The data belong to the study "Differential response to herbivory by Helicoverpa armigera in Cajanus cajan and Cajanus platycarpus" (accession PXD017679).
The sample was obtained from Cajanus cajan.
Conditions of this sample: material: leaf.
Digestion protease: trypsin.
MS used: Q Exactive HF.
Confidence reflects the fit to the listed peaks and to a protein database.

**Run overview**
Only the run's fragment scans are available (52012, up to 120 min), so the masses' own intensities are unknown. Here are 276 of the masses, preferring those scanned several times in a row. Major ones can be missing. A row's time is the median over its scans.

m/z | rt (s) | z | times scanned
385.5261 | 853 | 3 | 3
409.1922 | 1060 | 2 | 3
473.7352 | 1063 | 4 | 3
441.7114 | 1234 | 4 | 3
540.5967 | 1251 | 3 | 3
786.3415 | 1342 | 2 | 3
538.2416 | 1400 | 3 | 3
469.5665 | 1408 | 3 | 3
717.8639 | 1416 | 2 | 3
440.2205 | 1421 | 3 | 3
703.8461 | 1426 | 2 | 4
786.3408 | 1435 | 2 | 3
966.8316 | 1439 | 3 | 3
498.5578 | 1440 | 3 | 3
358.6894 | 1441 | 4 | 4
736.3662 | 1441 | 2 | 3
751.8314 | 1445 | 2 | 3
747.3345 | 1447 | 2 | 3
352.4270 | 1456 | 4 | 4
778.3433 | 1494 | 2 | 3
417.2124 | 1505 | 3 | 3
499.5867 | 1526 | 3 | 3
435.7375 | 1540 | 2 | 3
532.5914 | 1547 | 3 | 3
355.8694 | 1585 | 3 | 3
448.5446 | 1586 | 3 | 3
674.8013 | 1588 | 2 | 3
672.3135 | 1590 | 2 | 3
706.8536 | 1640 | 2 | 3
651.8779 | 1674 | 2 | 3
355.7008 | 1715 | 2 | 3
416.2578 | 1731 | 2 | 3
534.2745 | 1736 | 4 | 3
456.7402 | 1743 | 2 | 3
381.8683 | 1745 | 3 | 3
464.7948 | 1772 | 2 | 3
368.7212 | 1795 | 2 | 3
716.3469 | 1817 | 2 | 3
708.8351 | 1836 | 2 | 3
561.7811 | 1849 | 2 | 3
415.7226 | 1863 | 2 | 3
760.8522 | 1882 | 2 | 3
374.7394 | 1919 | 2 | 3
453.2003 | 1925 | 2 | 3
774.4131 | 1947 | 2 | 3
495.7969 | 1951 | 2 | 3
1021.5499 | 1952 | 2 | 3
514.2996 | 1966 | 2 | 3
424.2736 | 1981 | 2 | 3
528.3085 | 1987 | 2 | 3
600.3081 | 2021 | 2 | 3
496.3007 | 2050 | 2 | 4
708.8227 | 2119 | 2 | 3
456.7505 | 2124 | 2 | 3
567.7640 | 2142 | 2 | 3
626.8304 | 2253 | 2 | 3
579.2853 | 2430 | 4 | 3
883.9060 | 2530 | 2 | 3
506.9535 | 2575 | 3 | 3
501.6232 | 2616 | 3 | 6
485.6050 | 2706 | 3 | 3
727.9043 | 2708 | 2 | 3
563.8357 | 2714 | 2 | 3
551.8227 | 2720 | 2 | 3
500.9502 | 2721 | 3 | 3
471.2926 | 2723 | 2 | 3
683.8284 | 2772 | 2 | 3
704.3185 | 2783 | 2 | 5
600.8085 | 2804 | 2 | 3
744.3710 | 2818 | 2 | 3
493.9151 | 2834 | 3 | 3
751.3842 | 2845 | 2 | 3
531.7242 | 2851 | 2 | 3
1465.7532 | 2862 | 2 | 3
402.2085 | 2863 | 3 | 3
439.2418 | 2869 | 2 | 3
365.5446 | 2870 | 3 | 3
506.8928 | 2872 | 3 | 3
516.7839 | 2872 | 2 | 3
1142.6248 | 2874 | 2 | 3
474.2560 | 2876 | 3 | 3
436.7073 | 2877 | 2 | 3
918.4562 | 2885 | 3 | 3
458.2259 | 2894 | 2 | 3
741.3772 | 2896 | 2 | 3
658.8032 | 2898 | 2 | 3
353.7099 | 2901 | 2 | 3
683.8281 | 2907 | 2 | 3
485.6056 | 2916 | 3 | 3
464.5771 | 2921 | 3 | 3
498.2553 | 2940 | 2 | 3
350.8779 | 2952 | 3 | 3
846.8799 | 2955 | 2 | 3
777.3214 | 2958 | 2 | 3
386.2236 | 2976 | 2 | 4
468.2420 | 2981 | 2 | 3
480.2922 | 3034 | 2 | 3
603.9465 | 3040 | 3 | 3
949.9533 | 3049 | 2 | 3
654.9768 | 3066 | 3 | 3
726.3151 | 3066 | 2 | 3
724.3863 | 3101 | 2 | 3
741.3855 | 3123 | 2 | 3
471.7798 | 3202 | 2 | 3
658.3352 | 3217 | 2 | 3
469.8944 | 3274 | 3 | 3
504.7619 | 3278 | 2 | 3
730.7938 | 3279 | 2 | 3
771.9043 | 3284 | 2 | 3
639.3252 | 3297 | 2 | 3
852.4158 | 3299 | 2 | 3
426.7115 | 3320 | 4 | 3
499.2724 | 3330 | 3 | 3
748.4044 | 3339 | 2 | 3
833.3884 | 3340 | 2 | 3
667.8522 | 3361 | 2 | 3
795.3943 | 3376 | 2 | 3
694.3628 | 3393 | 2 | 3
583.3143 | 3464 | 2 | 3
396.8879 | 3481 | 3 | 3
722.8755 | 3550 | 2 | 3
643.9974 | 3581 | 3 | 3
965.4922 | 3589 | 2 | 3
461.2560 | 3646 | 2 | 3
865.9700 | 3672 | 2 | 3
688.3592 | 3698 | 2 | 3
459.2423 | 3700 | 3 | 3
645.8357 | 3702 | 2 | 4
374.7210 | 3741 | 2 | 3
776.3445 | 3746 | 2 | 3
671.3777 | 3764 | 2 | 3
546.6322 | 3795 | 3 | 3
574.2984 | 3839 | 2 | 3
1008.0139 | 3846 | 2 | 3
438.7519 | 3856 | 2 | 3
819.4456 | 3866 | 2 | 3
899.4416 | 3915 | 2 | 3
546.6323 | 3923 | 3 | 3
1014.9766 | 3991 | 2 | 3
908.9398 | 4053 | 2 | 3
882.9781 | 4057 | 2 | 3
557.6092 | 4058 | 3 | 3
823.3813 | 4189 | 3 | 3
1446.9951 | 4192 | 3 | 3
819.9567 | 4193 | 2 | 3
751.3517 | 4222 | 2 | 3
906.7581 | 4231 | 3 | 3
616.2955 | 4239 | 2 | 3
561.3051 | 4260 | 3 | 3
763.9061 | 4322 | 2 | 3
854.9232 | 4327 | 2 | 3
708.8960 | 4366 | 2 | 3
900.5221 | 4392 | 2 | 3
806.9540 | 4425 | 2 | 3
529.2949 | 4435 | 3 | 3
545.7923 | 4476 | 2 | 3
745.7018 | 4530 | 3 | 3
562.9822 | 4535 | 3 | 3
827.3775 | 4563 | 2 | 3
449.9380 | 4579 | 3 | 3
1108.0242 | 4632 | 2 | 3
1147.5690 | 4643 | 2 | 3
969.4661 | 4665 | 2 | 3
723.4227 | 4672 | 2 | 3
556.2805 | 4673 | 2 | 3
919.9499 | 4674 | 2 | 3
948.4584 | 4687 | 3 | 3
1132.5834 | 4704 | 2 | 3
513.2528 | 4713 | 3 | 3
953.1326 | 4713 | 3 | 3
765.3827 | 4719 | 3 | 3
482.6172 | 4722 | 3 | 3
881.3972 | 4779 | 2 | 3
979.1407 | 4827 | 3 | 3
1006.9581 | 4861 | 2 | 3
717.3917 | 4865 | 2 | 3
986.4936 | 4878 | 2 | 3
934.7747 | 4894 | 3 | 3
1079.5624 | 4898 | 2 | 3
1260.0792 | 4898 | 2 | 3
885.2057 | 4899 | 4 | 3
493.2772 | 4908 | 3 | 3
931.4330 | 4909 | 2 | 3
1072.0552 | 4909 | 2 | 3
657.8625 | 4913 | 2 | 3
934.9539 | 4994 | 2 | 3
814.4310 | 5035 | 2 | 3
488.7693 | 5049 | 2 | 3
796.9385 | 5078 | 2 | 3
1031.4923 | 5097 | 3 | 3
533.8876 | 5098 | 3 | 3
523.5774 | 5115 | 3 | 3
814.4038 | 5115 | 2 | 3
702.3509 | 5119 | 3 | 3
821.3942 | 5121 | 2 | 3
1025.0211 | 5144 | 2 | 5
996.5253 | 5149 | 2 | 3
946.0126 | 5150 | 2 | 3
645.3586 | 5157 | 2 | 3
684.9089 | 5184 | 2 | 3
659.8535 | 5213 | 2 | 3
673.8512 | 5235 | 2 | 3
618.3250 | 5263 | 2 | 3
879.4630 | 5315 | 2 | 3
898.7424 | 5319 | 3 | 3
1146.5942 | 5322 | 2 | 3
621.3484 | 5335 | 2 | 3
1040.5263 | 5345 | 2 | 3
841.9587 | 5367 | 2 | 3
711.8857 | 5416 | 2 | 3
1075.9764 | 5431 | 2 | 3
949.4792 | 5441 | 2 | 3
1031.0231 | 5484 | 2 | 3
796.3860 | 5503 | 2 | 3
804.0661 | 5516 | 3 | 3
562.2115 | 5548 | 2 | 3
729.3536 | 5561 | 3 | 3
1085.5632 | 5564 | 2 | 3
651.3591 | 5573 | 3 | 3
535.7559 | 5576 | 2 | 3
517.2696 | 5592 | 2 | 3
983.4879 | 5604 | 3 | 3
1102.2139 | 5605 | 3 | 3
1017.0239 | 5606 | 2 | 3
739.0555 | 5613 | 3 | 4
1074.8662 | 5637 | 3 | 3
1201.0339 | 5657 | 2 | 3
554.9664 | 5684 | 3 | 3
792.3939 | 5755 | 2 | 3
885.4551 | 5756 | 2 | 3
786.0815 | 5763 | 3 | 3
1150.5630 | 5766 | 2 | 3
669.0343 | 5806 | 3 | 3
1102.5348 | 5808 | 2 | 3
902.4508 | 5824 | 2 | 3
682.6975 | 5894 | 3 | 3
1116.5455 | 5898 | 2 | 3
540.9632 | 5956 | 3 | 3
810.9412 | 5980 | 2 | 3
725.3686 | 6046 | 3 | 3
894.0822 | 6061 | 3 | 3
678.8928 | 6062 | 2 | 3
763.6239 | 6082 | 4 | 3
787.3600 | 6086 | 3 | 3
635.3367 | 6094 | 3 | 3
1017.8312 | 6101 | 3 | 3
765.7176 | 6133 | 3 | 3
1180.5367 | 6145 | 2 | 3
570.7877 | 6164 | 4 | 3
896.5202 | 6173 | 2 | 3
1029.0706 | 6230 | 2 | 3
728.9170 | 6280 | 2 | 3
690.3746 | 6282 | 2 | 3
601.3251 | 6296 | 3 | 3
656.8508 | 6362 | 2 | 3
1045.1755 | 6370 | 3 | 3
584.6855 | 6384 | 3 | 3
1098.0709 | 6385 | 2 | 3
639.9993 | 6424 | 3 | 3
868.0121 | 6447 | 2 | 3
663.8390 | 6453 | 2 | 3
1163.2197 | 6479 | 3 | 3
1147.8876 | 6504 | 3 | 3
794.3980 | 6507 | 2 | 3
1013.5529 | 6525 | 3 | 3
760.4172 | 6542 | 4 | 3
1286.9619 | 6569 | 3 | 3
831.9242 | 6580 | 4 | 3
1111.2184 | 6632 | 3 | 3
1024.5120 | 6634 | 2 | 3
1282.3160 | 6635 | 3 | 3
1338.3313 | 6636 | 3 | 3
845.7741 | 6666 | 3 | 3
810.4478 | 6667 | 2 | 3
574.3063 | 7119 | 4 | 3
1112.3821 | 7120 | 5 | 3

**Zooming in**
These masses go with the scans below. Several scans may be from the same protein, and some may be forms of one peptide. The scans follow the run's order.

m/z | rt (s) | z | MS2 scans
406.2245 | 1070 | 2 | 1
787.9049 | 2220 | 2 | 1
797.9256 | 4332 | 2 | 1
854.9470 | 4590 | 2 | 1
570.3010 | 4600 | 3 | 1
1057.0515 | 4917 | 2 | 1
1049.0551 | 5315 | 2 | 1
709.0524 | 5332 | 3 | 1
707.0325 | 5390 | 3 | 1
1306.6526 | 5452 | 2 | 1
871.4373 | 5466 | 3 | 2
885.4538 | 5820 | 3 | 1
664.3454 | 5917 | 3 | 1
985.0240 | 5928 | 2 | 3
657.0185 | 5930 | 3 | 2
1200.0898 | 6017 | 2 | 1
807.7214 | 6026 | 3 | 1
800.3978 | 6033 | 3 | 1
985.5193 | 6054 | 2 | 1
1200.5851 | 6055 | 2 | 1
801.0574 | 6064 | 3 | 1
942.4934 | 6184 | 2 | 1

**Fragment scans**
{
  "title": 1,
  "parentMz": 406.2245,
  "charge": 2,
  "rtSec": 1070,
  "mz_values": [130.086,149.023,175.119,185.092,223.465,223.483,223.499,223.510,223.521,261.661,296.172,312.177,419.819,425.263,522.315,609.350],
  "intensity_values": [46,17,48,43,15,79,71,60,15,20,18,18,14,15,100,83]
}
Peak identities: y1 175.119 | b2-18 185.092 | y4^2 261.661 | y5-18^2 296.172 | y2 312.177 | y3 425.263 | y4 522.315 | y5 609.350
Candidates, best first:
  TTSPIHR - confident, 99%
From: ATP synthase subunit beta, chloroplastic (atpB, A0A1D8DBZ8)

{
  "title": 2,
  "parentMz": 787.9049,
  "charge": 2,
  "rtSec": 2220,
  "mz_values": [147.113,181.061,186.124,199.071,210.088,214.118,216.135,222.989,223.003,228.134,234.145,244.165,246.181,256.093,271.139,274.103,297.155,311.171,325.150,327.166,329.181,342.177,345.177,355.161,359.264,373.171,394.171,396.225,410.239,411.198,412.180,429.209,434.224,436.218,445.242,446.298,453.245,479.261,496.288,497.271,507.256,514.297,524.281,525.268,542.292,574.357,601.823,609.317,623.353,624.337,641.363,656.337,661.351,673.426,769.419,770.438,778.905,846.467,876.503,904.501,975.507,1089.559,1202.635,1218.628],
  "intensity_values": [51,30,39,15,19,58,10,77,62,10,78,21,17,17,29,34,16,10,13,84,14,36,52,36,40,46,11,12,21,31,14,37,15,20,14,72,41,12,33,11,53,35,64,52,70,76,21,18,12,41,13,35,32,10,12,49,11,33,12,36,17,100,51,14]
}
Peak identities: y1 147.113 | b2-18 199.071 | y2-18 216.135 | y2 234.145 | b3-18 256.093 | b3 274.103 | y3-18 345.177 | b4-18 355.161 | b4 373.171 | int. NEK(+57.02)-18 411.198 | int. NEK(+57.02) 429.209 | y4 434.224 | int. INEK(+57.02) 542.292 | y10^2 601.823 | y6 661.351 | prec-18^2 778.905 | y7 846.467 | y8 975.507 | y9 1089.559 | y10 1202.635
Candidates, best first:
  ESGVINEK(+57.02)NIAESK - leaning, 75%
From: ATP synthase subunit beta, chloroplastic (atpB, A0A1D8DBZ8), if the peptide is right

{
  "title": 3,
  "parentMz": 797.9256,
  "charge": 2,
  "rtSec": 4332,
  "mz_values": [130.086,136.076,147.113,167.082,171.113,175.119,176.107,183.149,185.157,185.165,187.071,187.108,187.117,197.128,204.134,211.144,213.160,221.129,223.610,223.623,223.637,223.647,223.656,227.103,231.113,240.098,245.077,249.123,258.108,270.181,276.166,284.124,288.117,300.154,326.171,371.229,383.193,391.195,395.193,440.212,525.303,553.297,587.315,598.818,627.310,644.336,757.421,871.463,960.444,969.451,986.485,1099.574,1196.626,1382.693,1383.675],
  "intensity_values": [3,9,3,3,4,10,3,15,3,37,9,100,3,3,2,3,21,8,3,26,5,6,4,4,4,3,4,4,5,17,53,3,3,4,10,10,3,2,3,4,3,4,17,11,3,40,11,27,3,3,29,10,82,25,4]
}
Peak identities: int. LG 171.113 | y1 175.119 | int. PI-28 183.149 | a2 185.165 | int. GE 187.071 | int. PV 197.128 | int. PI 211.144 | b2 213.160 | int. EP 227.103 | b3 270.181 | y2 276.166 | int. GEP 284.124 | int. LGE 300.154 | int. PID 326.171 | y3 391.195 | int. PIDN 440.212 | int. PIDNL 553.297 | y5 587.315 | y11^2 598.818 | y6-17 627.310 | y6 644.336 | y7 757.421 | y8 871.463 | y9 986.485 | y10 1099.574 | y11 1196.626 | y13 1382.693
Candidates, best first:
  VLGEPIDNLGPVDTR - confident, 99%
From: ATP synthase subunit beta, chloroplastic (atpB, A0A1D8DBZ8)

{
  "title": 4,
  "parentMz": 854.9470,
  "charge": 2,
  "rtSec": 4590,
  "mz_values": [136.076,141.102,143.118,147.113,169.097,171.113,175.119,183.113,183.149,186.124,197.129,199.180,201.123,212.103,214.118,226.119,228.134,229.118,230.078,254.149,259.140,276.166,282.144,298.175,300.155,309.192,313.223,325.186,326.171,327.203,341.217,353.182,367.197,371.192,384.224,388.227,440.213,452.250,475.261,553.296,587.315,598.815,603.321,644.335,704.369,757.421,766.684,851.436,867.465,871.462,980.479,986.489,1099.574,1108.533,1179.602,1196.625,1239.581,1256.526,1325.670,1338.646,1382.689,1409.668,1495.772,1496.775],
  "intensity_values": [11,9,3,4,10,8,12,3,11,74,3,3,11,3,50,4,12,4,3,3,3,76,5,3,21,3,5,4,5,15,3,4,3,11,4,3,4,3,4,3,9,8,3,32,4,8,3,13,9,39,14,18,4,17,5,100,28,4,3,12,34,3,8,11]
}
Against scan 3, the neutral mass is about 114.04 Da heavier. Shared peaks include that scan's y6, y7, y8, y9, y10, y11, y11^2 and y13. Moved by the same mass: that scan's b2 to 327.203 (b3 here), b3 to 384.224 (b4 here).
Peak identities: int. LG-28 143.118 | int. LG 171.113 | y1 175.119 | a2 186.124 | int. PV 197.129 | int. ID-28 201.123 | b2 214.118 | int. NL 228.134 | int. ID 229.118 | int. DN 230.078 | int. GPV 254.149 | y2-17 259.140 | y2 276.166 | int. LGE-18 282.144 | int. LGE 300.155 | b3-18 309.192 | int. PID 326.171 | b3 327.203 | b4-17 367.197 | b4 384.224 | int. PIDN 440.213 | int. PIDNL 553.296 | y5 587.315 | y11^2 598.815 | y6 644.335 | y7 757.421 | y8 871.462 | y9 986.489 | y10 1099.574 | y11-17 1179.602 | y11 1196.625 | y12 1325.670 | y13 1382.689 | y14 1495.772 | y14 isotope 1496.775
Candidates, best first:
  NVLGEPIDNLGPVDTR - confident, 99%
From: ATP synthase subunit beta, chloroplastic (atpB, A0A1D8DBZ8)

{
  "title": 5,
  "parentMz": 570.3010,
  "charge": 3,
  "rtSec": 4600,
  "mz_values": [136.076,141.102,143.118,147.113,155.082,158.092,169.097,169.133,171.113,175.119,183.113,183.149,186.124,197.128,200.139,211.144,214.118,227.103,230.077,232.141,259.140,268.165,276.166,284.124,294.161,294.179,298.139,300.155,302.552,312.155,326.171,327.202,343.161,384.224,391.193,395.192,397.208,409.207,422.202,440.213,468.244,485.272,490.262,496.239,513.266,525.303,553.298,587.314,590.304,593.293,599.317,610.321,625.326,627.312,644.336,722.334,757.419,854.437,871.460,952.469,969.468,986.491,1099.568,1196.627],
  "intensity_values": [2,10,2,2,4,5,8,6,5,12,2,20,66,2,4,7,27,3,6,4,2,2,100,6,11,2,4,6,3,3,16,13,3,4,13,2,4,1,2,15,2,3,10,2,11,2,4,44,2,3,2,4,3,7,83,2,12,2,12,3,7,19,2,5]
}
The same neutral mass as scan 4, at another charge and at about the same time. The peaks in common include that scan's y2, y5, y6, y7, y8, y9, y10 and y11.
Peak identities: int. LG-28 143.118 | int. GP 155.082 | y1-17 158.092 | int. PV-28 169.133 | int. LG 171.113 | y1 175.119 | int. PI-28 183.149 | a2 186.124 | int. PV 197.128 | int. PI 211.144 | b2 214.118 | int. EP 227.103 | int. DN 230.077 | y2-17 259.140 | int. LGP 268.165 | y2 276.166 | int. GEP 284.124 | y5^2 294.161 | int. LGE 300.155 | int. PVD 312.155 | int. PID 326.171 | b3 327.202 | int. IDN 343.161 | b4 384.224 | y3 391.193 | int. LGEP 397.208 | int. PIDN 440.213 | a5 485.272 | y4 490.262 | b5-17 496.239 | b5 513.266 | int. PIDNL 553.298 | y5 587.314 | y11-17^2 590.304 | b6-17 593.293 | b6 610.321 | y6-17 627.312 | y6 644.336 | y7 757.419 | y8-17 854.437 | y8 871.460 | b9 952.469 | y9-17 969.468 | y9 986.491 | y10 1099.568 | y11 1196.627
Candidates, best first:
  NVLGEPIDNLGPVDTR - confident, 99%
From: ATP synthase subunit beta, chloroplastic (atpB, A0A1D8DBZ8)

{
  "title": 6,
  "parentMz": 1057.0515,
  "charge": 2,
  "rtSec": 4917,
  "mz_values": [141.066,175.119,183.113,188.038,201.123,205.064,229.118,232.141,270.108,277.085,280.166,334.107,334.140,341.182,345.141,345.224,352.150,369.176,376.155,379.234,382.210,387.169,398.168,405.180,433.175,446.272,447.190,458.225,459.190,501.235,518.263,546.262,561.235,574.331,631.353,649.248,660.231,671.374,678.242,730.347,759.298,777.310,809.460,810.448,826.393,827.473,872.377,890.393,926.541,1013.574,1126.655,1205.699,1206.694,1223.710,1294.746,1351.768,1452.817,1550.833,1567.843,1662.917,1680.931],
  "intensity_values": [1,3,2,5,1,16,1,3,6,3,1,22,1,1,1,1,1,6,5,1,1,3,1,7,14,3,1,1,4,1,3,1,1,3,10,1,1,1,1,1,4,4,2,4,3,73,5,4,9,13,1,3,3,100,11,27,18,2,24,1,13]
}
Peak identities: b2-64 141.066 | y1 175.119 | int. LS-18 183.113 | int. LS 201.123 | b2 205.064 | int. EV 229.118 | y2 232.141 | b3-64 270.108 | int. M(+15.99)E 277.085 | b3 334.107 | int. DTGA 345.141 | y3 345.224 | b4-64 369.176 | int. M(+15.99)EV 376.155 | int. PVGGA 382.210 | a4 405.180 | b4 433.175 | y4 446.272 | a5 518.263 | b5 546.262 | y6 574.331 | y7 631.353 | y9-18 809.460 | y9-17 810.448 | b9-64 826.393 | y9 827.473 | b9-18 872.377 | b9 890.393 | y10 926.541 | y11 1013.574 | y12 1126.655 | y13-18 1205.699 | y13-17 1206.694 | y13 1223.710 | y14 1294.746 | y15 1351.768 | y16 1452.817 | y17 1567.843 | y18-18 1662.917 | y18 1680.931
Candidates, best first:
  GM(+15.99)EVIDTGAPLSVPVGGATLGR - confident, 99%
From: ATP synthase subunit beta, chloroplastic (atpB, A0A1D8DBZ8)

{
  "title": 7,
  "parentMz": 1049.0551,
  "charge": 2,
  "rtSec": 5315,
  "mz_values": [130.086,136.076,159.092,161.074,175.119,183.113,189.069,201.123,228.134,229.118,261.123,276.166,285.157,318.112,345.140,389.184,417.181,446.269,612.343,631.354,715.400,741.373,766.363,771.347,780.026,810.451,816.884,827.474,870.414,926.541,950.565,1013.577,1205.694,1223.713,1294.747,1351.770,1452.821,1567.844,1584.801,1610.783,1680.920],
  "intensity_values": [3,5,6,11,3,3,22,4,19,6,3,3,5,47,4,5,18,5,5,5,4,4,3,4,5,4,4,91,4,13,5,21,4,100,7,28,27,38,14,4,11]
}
Compared with scan 6, the neutral mass is about 15.99 Da lighter. Recurring here: that scan's y10, y11, y13, y14, y15, y16, y17 and y18. Moved by the same mass: scan 6's b2 to 189.069, b3 to 318.112, b4 to 417.181.
Peak identities: a2 161.074 | y1 175.119 | int. LS-18 183.113 | b2 189.069 | int. LS 201.123 | int. EV 229.118 | int. VGGA 285.157 | b3 318.112 | int. DTGA 345.140 | a4 389.184 | b4 417.181 | y4 446.269 | y7 631.354 | y9-17 810.451 | y9 827.474 | y10 926.541 | y11 1013.577 | y13-18 1205.694 | y13 1223.713 | y14 1294.747 | y15 1351.770 | y16 1452.821 | y17 1567.844 | y18 1680.920
Candidates, best first:
  GMEVIDTGAPLSVPVGGATLGR - confident, 99%
From: ATP synthase subunit beta, chloroplastic (atpB, A0A1D8DBZ8)

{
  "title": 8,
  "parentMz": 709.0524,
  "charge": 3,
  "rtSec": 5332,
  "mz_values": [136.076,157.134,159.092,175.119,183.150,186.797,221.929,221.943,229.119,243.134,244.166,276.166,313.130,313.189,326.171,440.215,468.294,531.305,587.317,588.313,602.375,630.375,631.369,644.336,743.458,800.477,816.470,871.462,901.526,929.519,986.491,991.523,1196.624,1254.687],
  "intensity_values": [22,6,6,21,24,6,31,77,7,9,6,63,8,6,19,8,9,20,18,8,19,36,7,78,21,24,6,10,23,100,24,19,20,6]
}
Relative to scan 5, the neutral mass is about 416.25 Da heavier. Recurring here: that scan's y1, y2, y5, y6, y8, y9 and y11. Shifted by that mass: scan 5's b2 to 630.375 (b5 here), b3 to 743.458 (b6 here), b4 to 800.477 (b7 here), b5 to 929.519 (b8 here).
Peak identities: y1 175.119 | int. ID 229.119 | y2 276.166 | int. PID 326.171 | int. PIDN 440.215 | b4 531.305 | y5 587.317 | a5 602.375 | b5 630.375 | y6 644.336 | b6 743.458 | b7 800.477 | y8 871.462 | a8 901.526 | b8 929.519 | y9 986.491 | y11 1196.624 | b11 1254.687
Candidates, best first:
  RIFNVLGEPIDNLGPVDTR - confident, 99%
From: ATP synthase subunit beta, chloroplastic (atpB, A0A1D8DBZ8)

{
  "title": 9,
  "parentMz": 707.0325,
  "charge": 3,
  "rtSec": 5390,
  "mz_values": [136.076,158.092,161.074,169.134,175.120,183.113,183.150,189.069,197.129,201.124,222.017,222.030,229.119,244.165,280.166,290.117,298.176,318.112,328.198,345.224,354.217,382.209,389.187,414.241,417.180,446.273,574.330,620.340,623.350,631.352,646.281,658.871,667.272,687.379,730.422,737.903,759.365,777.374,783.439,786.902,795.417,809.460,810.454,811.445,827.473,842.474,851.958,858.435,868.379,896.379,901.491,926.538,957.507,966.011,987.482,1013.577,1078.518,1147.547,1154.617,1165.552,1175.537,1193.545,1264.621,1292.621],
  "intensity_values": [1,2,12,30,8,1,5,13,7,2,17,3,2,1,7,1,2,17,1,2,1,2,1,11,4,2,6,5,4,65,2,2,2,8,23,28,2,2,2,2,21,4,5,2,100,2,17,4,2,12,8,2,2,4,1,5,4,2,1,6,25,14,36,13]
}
Peak identities: no ion series assigned
Candidates, best first: unidentified

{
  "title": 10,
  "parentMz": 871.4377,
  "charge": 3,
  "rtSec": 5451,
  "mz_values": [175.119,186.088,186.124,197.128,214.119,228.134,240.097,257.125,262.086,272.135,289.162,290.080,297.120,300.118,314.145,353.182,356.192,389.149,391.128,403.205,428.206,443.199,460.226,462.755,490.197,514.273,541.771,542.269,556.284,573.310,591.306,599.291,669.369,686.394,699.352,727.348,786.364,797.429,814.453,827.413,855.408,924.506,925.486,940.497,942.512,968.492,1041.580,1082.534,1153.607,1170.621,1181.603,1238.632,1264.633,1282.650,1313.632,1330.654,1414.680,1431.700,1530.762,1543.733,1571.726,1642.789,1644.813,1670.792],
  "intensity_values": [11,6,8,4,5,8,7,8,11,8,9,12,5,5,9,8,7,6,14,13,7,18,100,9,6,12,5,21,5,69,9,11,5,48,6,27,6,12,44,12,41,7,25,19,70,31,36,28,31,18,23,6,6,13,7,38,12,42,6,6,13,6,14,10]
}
Peak identities: y1 175.119 | int. GQ 186.088 | int. NV-28 186.124 | int. NV 214.119 | int. IN 228.134 | int. QQ 257.125 | int. TC(+57.02) 262.086 | y2-17 272.135 | y2 289.162 | int. C(+57.02)E 290.080 | int. GQQ 314.145 | int. QIN 356.192 | int. C(+57.02)EV 389.149 | int. TC(+57.02)E 391.128 | y3 403.205 | b8^2 428.206 | b4 443.199 | y4 460.226 | int. VTC(+57.02)E 490.197 | a5 514.273 | b10^2 541.771 | b5 542.269 | y5-17 556.284 | y5 573.310 | b11^2 591.306 | b6 599.291 | y6-17 669.369 | y6 686.394 | a7 699.352 | b7 727.348 | b14^2 786.364 | y7-17 797.429 | y7 814.453 | a8 827.413 | b8 855.408 | y8-17 925.486 | a9 940.497 | y8 942.512 | b9 968.492 | y9 1041.580 | b10 1082.534 | a11 1153.607 | y10 1170.621 | b11 1181.603 | b12-18 1264.633 | b12 1282.650 | y11-17 1313.632 | y11 1330.654 | y12-17 1414.680 | y12 1431.700 | y13 1530.762 | a14 1543.733 | b14 1571.726 | a15 1642.789 | y14 1644.813 | b15 1670.792
Candidates, best first:
  GRDNVGQQINVTC(+57.02)EVQQLLGNNR - confident, 99%
From: ATP synthase subunit beta, chloroplastic (atpB, A0A1D8DBZ8)

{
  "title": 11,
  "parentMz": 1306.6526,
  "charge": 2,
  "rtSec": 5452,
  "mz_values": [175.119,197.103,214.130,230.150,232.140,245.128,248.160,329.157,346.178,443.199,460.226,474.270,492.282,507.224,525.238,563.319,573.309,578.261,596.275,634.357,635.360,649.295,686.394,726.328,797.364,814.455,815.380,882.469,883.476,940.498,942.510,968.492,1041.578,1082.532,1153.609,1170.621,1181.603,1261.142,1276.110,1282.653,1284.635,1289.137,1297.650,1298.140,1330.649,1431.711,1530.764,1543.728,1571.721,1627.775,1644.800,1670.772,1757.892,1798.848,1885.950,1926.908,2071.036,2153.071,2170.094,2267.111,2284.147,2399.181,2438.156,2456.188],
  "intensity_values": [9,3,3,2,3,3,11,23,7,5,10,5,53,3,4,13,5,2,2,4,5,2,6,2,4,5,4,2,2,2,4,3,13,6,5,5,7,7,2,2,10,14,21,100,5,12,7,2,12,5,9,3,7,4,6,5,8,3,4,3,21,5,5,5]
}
The same neutral mass as scan 10, at another charge and at about the same time. Recurring here: that scan's y7, y8, y9, y10, y11, y12, y13 and y14.
Peak identities: y1 175.119 | b2-17 197.103 | b2 214.130 | b3 329.157 | b4 443.199 | y4 460.226 | b5-17 525.238 | y5 573.309 | y6 686.394 | y7 814.455 | a9 940.498 | y8 942.510 | b9 968.492 | y9 1041.578 | b10 1082.532 | a11 1153.609 | y10 1170.621 | b11 1181.603 | b12 1282.653 | prec-18^2 1297.650 | prec-17^2 1298.140 | y11 1330.649 | y12 1431.711 | y13 1530.764 | a14 1543.728 | b14 1571.721 | y14-17 1627.775 | y14 1644.800 | b15 1670.772 | y15 1757.892 | b16 1798.848 | y16 1885.950 | b17 1926.908 | y18 2071.036 | b19 2153.071 | y19 2170.094 | y20-17 2267.111 | y20 2284.147 | y21 2399.181 | b22 2438.156
Candidates, best first:
  GRDNVGQQINVTC(+57.02)EVQQLLGNNR - confident, 99%
From: ATP synthase subunit beta, chloroplastic (atpB, A0A1D8DBZ8)

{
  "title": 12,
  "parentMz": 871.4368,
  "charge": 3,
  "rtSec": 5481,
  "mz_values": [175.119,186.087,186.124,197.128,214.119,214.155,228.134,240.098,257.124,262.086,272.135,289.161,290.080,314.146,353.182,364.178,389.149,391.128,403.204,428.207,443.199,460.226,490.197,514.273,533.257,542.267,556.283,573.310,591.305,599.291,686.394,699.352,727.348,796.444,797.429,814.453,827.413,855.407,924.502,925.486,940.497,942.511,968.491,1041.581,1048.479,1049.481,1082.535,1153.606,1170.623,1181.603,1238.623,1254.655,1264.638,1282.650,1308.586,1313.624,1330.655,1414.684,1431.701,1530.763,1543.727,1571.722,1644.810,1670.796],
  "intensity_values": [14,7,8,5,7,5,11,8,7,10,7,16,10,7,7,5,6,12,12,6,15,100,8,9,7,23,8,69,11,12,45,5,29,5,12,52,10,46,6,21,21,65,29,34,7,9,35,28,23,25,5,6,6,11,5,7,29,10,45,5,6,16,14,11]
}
The same neutral mass as scan 11, at another charge and at about the same time. Recurring here: scan 11's y7, y8, y9, y10, y11, y12, y13 and y14.
Peak identities: y1 175.119 | int. GQ 186.087 | int. NV-28 186.124 | int. NV 214.119 | int. IN 228.134 | int. QQ 257.124 | int. TC(+57.02) 262.086 | y2-17 272.135 | y2 289.161 | int. C(+57.02)E 290.080 | int. GQQ 314.146 | b7^2 364.178 | int. C(+57.02)EV 389.149 | int. TC(+57.02)E 391.128 | y3 403.204 | b8^2 428.207 | b4 443.199 | y4 460.226 | int. VTC(+57.02)E 490.197 | a5 514.273 | b10-17^2 533.257 | b5 542.267 | y5-17 556.283 | y5 573.310 | b11^2 591.305 | b6 599.291 | y6 686.394 | a7 699.352 | b7 727.348 | y7-17 797.429 | y7 814.453 | a8 827.413 | b8 855.407 | y8-17 925.486 | a9 940.497 | y8 942.511 | b9 968.491 | y9 1041.581 | b10 1082.535 | y10-17 1153.606 | y10 1170.623 | b11 1181.603 | a12 1254.655 | b12-18 1264.638 | b12 1282.650 | y11-17 1313.624 | y11 1330.655 | y12-17 1414.684 | y12 1431.701 | y13 1530.763 | a14 1543.727 | b14 1571.722 | y14 1644.810 | b15 1670.796
Candidates, best first:
  GRDNVGQQINVTC(+57.02)EVQQLLGNNR - confident, 99%
From: ATP synthase subunit beta, chloroplastic (atpB, A0A1D8DBZ8)

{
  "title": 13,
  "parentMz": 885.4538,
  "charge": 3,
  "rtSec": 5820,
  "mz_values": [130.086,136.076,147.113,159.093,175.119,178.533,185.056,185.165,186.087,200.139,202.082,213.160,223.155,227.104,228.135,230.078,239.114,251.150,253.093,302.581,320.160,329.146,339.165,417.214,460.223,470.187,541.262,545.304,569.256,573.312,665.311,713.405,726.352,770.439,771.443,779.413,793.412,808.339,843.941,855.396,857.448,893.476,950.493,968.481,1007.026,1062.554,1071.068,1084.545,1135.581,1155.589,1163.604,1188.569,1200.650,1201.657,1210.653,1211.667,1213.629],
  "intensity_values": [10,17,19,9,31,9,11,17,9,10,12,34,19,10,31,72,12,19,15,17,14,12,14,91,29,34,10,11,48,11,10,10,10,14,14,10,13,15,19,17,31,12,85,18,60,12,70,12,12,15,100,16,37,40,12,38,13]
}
Peak identities: y1 175.119 | a2 202.082 | b2 230.078 | b3 329.146 | y12^2 713.405 | y13^2 793.412 | y14^2 843.941 | y15^2 893.476 | y16^2 950.493 | b9 968.481 | y17^2 1007.026 | y18-17^2 1062.554 | y18^2 1071.068 | y20^2 1163.604
Candidates, best first:
  DNVGQQINVTC(+57.02)EVQQLLGNNRVR - fairly confident, 90%
From: ATP synthase subunit beta, chloroplastic (atpB, A0A1D8DBZ8)

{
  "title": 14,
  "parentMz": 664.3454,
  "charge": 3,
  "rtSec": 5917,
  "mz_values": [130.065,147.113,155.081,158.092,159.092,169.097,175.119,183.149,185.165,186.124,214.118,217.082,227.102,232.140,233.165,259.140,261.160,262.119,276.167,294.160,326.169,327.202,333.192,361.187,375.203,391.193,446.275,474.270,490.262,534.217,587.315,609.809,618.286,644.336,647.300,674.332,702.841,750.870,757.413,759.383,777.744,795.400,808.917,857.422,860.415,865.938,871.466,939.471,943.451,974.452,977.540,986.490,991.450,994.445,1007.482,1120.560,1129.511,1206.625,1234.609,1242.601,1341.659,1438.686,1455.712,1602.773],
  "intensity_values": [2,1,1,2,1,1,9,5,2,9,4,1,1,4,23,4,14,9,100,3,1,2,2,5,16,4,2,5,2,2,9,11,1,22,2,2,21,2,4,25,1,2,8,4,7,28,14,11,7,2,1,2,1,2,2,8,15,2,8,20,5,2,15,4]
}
Against scan 8, the neutral mass is about 134.12 Da lighter. The peaks in common include scan 8's y1, y2, y5, y6, y8 and y9. Shifted by that mass: that scan's b8 to 795.400 (b7 here), b11 to 1120.560 (b10 here).
Peak identities: int. GP 155.081 | y1-17 158.092 | y1 175.119 | int. NV-28 186.124 | int. NV 214.118 | int. DT 217.082 | a2 233.165 | y2-17 259.140 | b2 261.160 | int. FN 262.119 | y2 276.167 | y5^2 294.160 | int. PID 326.169 | int. NVL 327.202 | int. FNV 361.187 | b3 375.203 | y3 391.193 | a4 446.275 | b4 474.270 | y4 490.262 | y5 587.315 | y6 644.336 | y12^2 674.332 | y13^2 702.841 | y14-17^2 750.870 | y7 757.413 | y14^2 759.383 | b7 795.400 | y15^2 808.917 | y16-17^2 857.422 | y16^2 865.938 | y8 871.466 | y17^2 939.471 | y9 986.490 | b10 1120.560 | b11 1234.609
Candidates, best first:
  IFNVLGEPIDNLGPVDTR and a sodium ion in place of a proton (+21.982 Da), position not fixed by the fragments - fairly confident, 90%
From: ATP synthase subunit beta, chloroplastic (atpB, A0A1D8DBZ8)

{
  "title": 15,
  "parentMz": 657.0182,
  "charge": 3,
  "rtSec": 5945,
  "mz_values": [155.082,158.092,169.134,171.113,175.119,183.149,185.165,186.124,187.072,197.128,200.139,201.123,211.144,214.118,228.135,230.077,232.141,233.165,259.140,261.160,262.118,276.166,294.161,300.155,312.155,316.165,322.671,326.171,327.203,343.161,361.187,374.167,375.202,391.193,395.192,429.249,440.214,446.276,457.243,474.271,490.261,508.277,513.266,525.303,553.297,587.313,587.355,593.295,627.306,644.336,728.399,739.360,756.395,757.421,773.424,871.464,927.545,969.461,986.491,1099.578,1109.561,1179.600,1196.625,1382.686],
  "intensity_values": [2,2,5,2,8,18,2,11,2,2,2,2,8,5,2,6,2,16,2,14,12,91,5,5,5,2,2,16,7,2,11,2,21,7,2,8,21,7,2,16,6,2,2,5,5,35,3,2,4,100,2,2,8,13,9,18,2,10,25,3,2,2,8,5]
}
Against scan 14, the neutral mass is about 21.98 Da lighter. Recurring here: scan 14's y3, y4, y5, y5^2, y6, y7, y8 and y9. Shifted by that mass: scan 14's b7 to 773.424.
Peak identities: int. GP 155.082 | y1-17 158.092 | int. PV-28 169.134 | int. LG 171.113 | y1 175.119 | int. PI-28 183.149 | int. NV-28 186.124 | int. GE 187.072 | int. PV 197.128 | int. NL-28 200.139 | int. PI 211.144 | int. NV 214.118 | int. NL 228.135 | int. DN 230.077 | a2 233.165 | y2-17 259.140 | b2 261.160 | int. FN 262.118 | y2 276.166 | y5^2 294.161 | int. LGE 300.155 | int. PVD 312.155 | y6^2 322.671 | int. PID 326.171 | int. NVL 327.203 | int. IDN 343.161 | int. FNV 361.187 | y3-17 374.167 | b3 375.202 | y3 391.193 | int. PIDN 440.214 | a4 446.276 | b4-17 457.243 | b4 474.271 | y4 490.261 | int. PIDNL 553.297 | y5 587.313 | b5 587.355 | y6-17 627.306 | y6 644.336 | b7-17 756.395 | y7 757.421 | b7 773.424 | y8 871.464 | y9-17 969.461 | y9 986.491 | y10 1099.578 | y11-17 1179.600 | y11 1196.625 | y13 1382.686
Candidates, best first:
  IFNVLGEPIDNLGPVDTR - confident, 99%
From: ATP synthase subunit beta, chloroplastic (atpB, A0A1D8DBZ8)

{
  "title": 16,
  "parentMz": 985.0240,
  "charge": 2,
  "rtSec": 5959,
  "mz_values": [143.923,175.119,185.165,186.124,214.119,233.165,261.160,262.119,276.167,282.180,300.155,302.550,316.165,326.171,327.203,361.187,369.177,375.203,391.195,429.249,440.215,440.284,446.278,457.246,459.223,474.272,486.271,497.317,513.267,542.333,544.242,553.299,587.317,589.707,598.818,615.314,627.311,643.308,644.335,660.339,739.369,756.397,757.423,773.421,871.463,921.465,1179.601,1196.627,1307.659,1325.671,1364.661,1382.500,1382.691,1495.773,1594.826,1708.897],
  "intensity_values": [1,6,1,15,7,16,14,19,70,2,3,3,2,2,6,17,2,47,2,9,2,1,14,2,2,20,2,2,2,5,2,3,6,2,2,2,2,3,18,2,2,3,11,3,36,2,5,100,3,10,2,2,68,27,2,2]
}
The same neutral mass as scan 15, at another charge and at about the same time. Shared peaks include that scan's y2, y3, y5, y6, y7, y8, y11 and y13.
Peak identities: y1 175.119 | int. NV-28 186.124 | int. NV 214.119 | a2 233.165 | b2 261.160 | int. FN 262.119 | y2 276.167 | int. LGE 300.155 | int. PID 326.171 | int. NVL 327.203 | int. FNV 361.187 | int. GPVD 369.177 | b3 375.203 | y3 391.195 | int. PIDN 440.215 | a4 446.278 | b4-17 457.246 | b4 474.272 | int. PIDNL 553.299 | y5 587.317 | y11^2 598.818 | y6-17 627.311 | y6 644.335 | b7-17 756.397 | y7 757.423 | b7 773.421 | y8 871.463 | y11-17 1179.601 | y11 1196.627 | y12-18 1307.659 | y12 1325.671 | y13 1382.691 | y14 1495.773 | y16 1708.897
Candidates, best first:
  IFNVLGEPIDNLGPVDTR - confident, 99%
From: ATP synthase subunit beta, chloroplastic (atpB, A0A1D8DBZ8)

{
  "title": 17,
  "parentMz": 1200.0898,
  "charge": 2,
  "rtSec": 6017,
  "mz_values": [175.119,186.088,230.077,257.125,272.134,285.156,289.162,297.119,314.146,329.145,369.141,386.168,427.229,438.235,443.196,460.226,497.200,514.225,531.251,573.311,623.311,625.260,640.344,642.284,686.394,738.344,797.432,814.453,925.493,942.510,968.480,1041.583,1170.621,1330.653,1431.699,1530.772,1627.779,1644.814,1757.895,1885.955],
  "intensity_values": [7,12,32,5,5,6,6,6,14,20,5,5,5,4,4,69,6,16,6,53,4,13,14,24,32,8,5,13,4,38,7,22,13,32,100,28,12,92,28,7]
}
Relative to scan 12, the neutral mass is about 213.12 Da lighter. Recurring here: scan 12's y7, y8, y9, y10, y11, y12, y13 and y14. Moved by the same mass: scan 12's b4 to 230.077 (b2 here), b5 to 329.145 (b3 here), b6 to 386.168 (b4 here), b7 to 514.225 (b5 here), b8 to 642.284 (b6 here).
Peak identities: y1 175.119 | int. GQ 186.088 | b2 230.077 | int. QQ 257.125 | y2-17 272.134 | int. VGQ 285.156 | y2 289.162 | int. GQQ 314.146 | b3 329.145 | b4-17 369.141 | b4 386.168 | int. GQQI 427.229 | y4-17 443.196 | y4 460.226 | b5-17 497.200 | b5 514.225 | y5 573.311 | b6-17 625.260 | b6 642.284 | y6 686.394 | b7-17 738.344 | y7-17 797.432 | y7 814.453 | y8-17 925.493 | y8 942.510 | b9 968.480 | y9 1041.583 | y10 1170.621 | y11 1330.653 | y12 1431.699 | y13 1530.772 | y14-17 1627.779 | y14 1644.814 | y15 1757.895 | y16 1885.955
Candidates, best first:
  DNVGQQINVTC(+57.02)EVQQLLGNNR - confident, 99%
From: ATP synthase subunit beta, chloroplastic (atpB, A0A1D8DBZ8)

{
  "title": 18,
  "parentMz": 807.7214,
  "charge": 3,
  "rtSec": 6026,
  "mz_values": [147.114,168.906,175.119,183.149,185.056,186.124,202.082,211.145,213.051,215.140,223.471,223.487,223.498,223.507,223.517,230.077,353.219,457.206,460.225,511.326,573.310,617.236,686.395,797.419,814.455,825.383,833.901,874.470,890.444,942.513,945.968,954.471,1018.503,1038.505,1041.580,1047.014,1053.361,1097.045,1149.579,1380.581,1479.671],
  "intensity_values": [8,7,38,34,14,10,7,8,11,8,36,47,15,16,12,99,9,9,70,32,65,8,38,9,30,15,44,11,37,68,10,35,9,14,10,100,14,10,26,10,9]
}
Relative to scan 17, the neutral mass is about 21.98 Da heavier. The peaks in common include scan 17's b2, y1, y4, y5, y6, y7, y8 and y9.
Peak identities: y1 175.119 | a2 202.082 | b2-17 213.051 | b2 230.077 | y4 460.225 | y5 573.310 | y6 686.395 | y7 814.455 | y14-17^2 825.383 | y14^2 833.901 | y15^2 890.444 | y8 942.513 | y16-17^2 945.968 | y16^2 954.471 | y17^2 1018.503 | y18-17^2 1038.505 | y9 1041.580 | y18^2 1047.014 | b12 1380.581
Candidates, best first:
  DNVGQQINVTC(+57.02)EVQQLLGNNR with a sodium ion in place of a proton (+21.982 Da) (unlocalised) - fairly confident, 90%
From: ATP synthase subunit beta, chloroplastic (atpB, A0A1D8DBZ8)

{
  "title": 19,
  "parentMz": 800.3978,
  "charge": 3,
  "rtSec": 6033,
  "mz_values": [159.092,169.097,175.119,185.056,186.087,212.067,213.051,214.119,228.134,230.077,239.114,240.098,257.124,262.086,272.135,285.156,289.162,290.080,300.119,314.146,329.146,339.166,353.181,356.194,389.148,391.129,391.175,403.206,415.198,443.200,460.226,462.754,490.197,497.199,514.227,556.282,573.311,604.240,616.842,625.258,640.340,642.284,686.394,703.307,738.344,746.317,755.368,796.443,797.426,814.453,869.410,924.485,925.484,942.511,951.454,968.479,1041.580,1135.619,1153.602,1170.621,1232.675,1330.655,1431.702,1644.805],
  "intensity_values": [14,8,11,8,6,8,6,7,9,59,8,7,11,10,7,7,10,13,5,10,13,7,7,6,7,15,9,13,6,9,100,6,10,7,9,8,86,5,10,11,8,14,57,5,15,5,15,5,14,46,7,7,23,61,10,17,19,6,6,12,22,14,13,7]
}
The same neutral mass as scan 17, in a different charge state and at about the same time. The peaks in common include that scan's y6, y7, y8, y9, y10, y11, y12 and y14.
Peak identities: y1 175.119 | int. GQ 186.087 | b2-18 212.067 | b2-17 213.051 | int. NV 214.119 | int. IN 228.134 | b2 230.077 | int. QQ 257.124 | int. TC(+57.02) 262.086 | y2-17 272.135 | int. VGQ 285.156 | y2 289.162 | int. C(+57.02)E 290.080 | int. GQQ 314.146 | b3 329.146 | int. QIN 356.194 | int. C(+57.02)EV 389.148 | int. TC(+57.02)E 391.129 | y3 403.206 | y4-17 443.200 | y4 460.226 | int. VTC(+57.02)E 490.197 | b5-17 497.199 | b5 514.227 | y5-17 556.282 | y5 573.311 | b6-17 625.258 | b6 642.284 | y6 686.394 | b7-17 738.344 | b7 755.368 | y7-17 797.426 | y7 814.453 | b8 869.410 | y8-17 925.484 | y8 942.511 | b9-17 951.454 | b9 968.479 | y9 1041.580 | y10-17 1153.602 | y10 1170.621 | y11 1330.655 | y12 1431.702 | y14 1644.805
Candidates, best first:
  DNVGQQINVTC(+57.02)EVQQLLGNNR - confident, 99%
From: ATP synthase subunit beta, chloroplastic (atpB, A0A1D8DBZ8)

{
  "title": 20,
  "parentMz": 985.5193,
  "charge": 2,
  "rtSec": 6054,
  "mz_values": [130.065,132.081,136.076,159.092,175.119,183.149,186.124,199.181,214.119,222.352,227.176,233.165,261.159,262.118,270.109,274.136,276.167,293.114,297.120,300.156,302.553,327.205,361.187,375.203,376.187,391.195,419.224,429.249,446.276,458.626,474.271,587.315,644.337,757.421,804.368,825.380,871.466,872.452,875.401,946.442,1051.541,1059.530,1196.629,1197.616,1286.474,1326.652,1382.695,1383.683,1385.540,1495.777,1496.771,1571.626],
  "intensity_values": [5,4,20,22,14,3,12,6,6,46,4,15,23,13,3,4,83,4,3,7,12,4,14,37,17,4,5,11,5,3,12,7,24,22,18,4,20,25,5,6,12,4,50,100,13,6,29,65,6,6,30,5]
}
Relative to scan 16, this peptide measures about 0.99 Da heavier. Shared peaks include scan 16's b3, b4, y1, y2, y3, y5, y6 and y7. Moved by the same mass: that scan's y8 to 872.452, y11 to 1197.616, y12 to 1326.652, y13 to 1383.683, y14 to 1496.771.
Peak identities: y1 175.119 | int. NV-28 186.124 | int. NV 214.119 | a2 233.165 | b2 261.159 | int. FN 262.118 | y2 276.167 | int. LGE 300.156 | int. NVL 327.205 | int. FNV 361.187 | b3 375.203 | y3 391.195 | a4 446.276 | b4 474.271 | y5 587.315 | y6 644.337 | y7 757.421 | y8 872.452 | y11 1197.616 | y12 1326.652 | y13 1383.683 | y14 1496.771
Candidates, best first:
  IFNVLGEPIDN(+0.98)LGPVDTR - fairly confident, 95%
From: ATP synthase subunit beta, chloroplastic (atpB, A0A1D8DBZ8)

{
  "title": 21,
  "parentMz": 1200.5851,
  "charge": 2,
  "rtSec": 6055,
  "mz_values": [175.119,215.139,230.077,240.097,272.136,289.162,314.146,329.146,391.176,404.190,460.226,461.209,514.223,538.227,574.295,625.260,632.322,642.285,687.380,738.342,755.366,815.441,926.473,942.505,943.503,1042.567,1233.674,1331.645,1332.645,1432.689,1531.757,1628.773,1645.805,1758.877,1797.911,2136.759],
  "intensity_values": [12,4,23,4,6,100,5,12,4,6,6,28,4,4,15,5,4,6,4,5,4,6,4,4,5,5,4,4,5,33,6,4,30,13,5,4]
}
Compared with scan 19, this peptide measures about 0.98 Da heavier. Recurring here: that scan's b2, b3, b5, b6, b7, y1 and y2. Shifted by that mass: that scan's y3 to 404.190, y4 to 461.209, y5 to 574.295, y6 to 687.380, y7 to 815.441.
Peak identities: y1 175.119 | b2 230.077 | y2-17 272.136 | y2 289.162 | int. GQQ 314.146 | b3 329.146 | y3 404.190 | y4 461.209 | b5 514.223 | y5 574.295 | b6-17 625.260 | b6 642.285 | y6 687.380 | b7-17 738.342 | b7 755.366 | y7 815.441 | y8-17 926.473 | y8 943.503 | y9 1042.567 | y11 1331.645 | y11 isotope 1332.645 | y12 1432.689 | y13 1531.757 | y14-17 1628.773 | y14 1645.805 | y15 1758.877
Candidates, best first:
  DNVGQQINVTC(+57.02)EVQQLLGN(+0.98)NR - confident, 98%
From: ATP synthase subunit beta, chloroplastic (atpB, A0A1D8DBZ8)

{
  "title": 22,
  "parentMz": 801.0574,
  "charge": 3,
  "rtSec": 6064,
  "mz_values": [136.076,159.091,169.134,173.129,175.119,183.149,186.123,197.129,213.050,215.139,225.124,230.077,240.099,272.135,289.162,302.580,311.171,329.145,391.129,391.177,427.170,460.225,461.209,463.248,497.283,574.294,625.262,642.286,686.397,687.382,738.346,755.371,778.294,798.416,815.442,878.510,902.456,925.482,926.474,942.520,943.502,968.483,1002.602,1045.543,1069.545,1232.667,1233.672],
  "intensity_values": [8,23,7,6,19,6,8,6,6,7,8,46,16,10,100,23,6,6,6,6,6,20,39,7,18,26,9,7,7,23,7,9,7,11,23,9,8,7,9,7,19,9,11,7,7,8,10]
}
Peak identities: y1 175.119 | b2-17 213.050 | b2 230.077 | y2-17 272.135 | y2 289.162 | b3 329.145 | int. TC(+57.02)E 391.129 | y4 461.209 | y5 574.294 | b6-17 625.262 | b6 642.286 | y6 687.382 | b7-17 738.346 | b7 755.371 | y7-17 798.416 | y7 815.442 | y8-17 926.474 | y8 943.502 | b9 968.483 | b10 1069.545
Candidates, best first:
  DNVGQQINVTC(+57.02)EVQQLLGN(+0.98)NR with an M+1 precursor - fairly confident, 90%
From: ATP synthase subunit beta, chloroplastic (atpB, A0A1D8DBZ8)

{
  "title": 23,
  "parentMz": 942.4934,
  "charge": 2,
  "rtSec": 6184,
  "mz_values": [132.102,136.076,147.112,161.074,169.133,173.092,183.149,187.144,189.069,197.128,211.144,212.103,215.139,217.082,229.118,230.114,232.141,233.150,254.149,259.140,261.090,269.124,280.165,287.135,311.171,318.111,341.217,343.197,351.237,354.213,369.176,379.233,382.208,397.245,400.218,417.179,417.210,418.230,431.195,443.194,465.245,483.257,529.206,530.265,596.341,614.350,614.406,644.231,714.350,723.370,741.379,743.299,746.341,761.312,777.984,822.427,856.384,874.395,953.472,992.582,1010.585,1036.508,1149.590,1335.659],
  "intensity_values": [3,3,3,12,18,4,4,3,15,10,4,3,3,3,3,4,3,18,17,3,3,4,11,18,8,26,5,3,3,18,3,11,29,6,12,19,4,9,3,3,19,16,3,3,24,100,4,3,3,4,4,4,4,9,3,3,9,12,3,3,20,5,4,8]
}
Relative to scan 7, the neutral mass is about 213.12 Da lighter. The peaks in common include that scan's b2, b3 and b4. Moved by the same mass: that scan's y4 to 233.150 (y2 here), y7 to 418.230 (y5 here), y9 to 614.350 (y7 here), y13 to 1010.585 (y11 here).
Peak identities: y1 132.102 | a2 161.074 | int. VP-28 169.133 | int. AT 173.092 | int. PL-28 183.149 | b2 189.069 | int. VP 197.128 | int. PL 211.144 | int. TGA-18 212.103 | y2-18 215.139 | int. DT 217.082 | int. EV 229.118 | int. TGA 230.114 | y2 233.150 | int. PVG 254.149 | int. ME 261.090 | int. GGAT 287.135 | int. PVGG 311.171 | b3 318.111 | y4-18 343.197 | int. PVGGA 382.208 | int. PLSV 397.245 | y5-18 400.218 | b4 417.179 | y5 418.230 | int. PVGGAT 483.257 | b5 530.265 | y7-18 596.341 | y7 614.350 | b7 746.341 | b9-18 856.384 | b9 874.395 | y11-18 992.582 | y11 1010.585
Candidates, best first:
  GMEVIDTGAPLSVPVGGATL - confident, 99%
From: ATP synthase subunit beta, chloroplastic (atpB, A0A1D8DBZ8)

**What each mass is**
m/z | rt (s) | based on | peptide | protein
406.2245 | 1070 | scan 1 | TTSPIHR | atpB
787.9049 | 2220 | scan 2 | ESGVINEK(+57.02)NIAESK (uncertain) | atpB, if the peptide is right
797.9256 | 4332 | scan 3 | VLGEPIDNLGPVDTR | atpB
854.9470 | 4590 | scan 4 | NVLGEPIDNLGPVDTR | atpB
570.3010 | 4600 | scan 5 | NVLGEPIDNLGPVDTR | atpB
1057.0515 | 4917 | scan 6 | GM(+15.99)EVIDTGAPLSVPVGGATLGR | atpB
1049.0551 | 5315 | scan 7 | GMEVIDTGAPLSVPVGGATLGR | atpB
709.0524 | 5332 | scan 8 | RIFNVLGEPIDNLGPVDTR | atpB
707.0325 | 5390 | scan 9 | not assigned | -
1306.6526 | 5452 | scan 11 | GRDNVGQQINVTC(+57.02)EVQQLLGNNR | atpB
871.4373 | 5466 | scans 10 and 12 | GRDNVGQQINVTC(+57.02)EVQQLLGNNR | atpB
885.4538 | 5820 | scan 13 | DNVGQQINVTC(+57.02)EVQQLLGNNRVR | atpB
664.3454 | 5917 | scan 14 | IFNVLGEPIDNLGPVDTR, carrying a sodium ion in place of a proton (+21.982 Da) at an undetermined site | atpB
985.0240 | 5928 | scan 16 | IFNVLGEPIDNLGPVDTR | atpB
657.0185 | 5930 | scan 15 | IFNVLGEPIDNLGPVDTR | atpB
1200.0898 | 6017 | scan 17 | DNVGQQINVTC(+57.02)EVQQLLGNNR | atpB
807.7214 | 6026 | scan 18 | DNVGQQINVTC(+57.02)EVQQLLGNNR + a sodium ion in place of a proton (+21.982 Da) (site open) | atpB
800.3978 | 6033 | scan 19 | DNVGQQINVTC(+57.02)EVQQLLGNNR | atpB
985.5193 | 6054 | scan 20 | IFNVLGEPIDN(+0.98)LGPVDTR | atpB
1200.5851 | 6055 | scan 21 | DNVGQQINVTC(+57.02)EVQQLLGN(+0.98)NR | atpB
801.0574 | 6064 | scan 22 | DNVGQQINVTC(+57.02)EVQQLLGN(+0.98)NR with an M+1 precursor | atpB
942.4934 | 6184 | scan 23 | GMEVIDTGAPLSVPVGGATL | atpB

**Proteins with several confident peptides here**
- Scans 1, 3, 4, 5, 6, 7, 8, 10, 11, 12, 13, 14, 15, 16, 17, 18, 19, 20, 21, 22 and 23: 10 peptides of ATP synthase subunit beta, chloroplastic (atpB, A0A1D8DBZ8). These scans cover residues 51-75 and 88-134 of its 498 residues. Scan 2 may belong here too.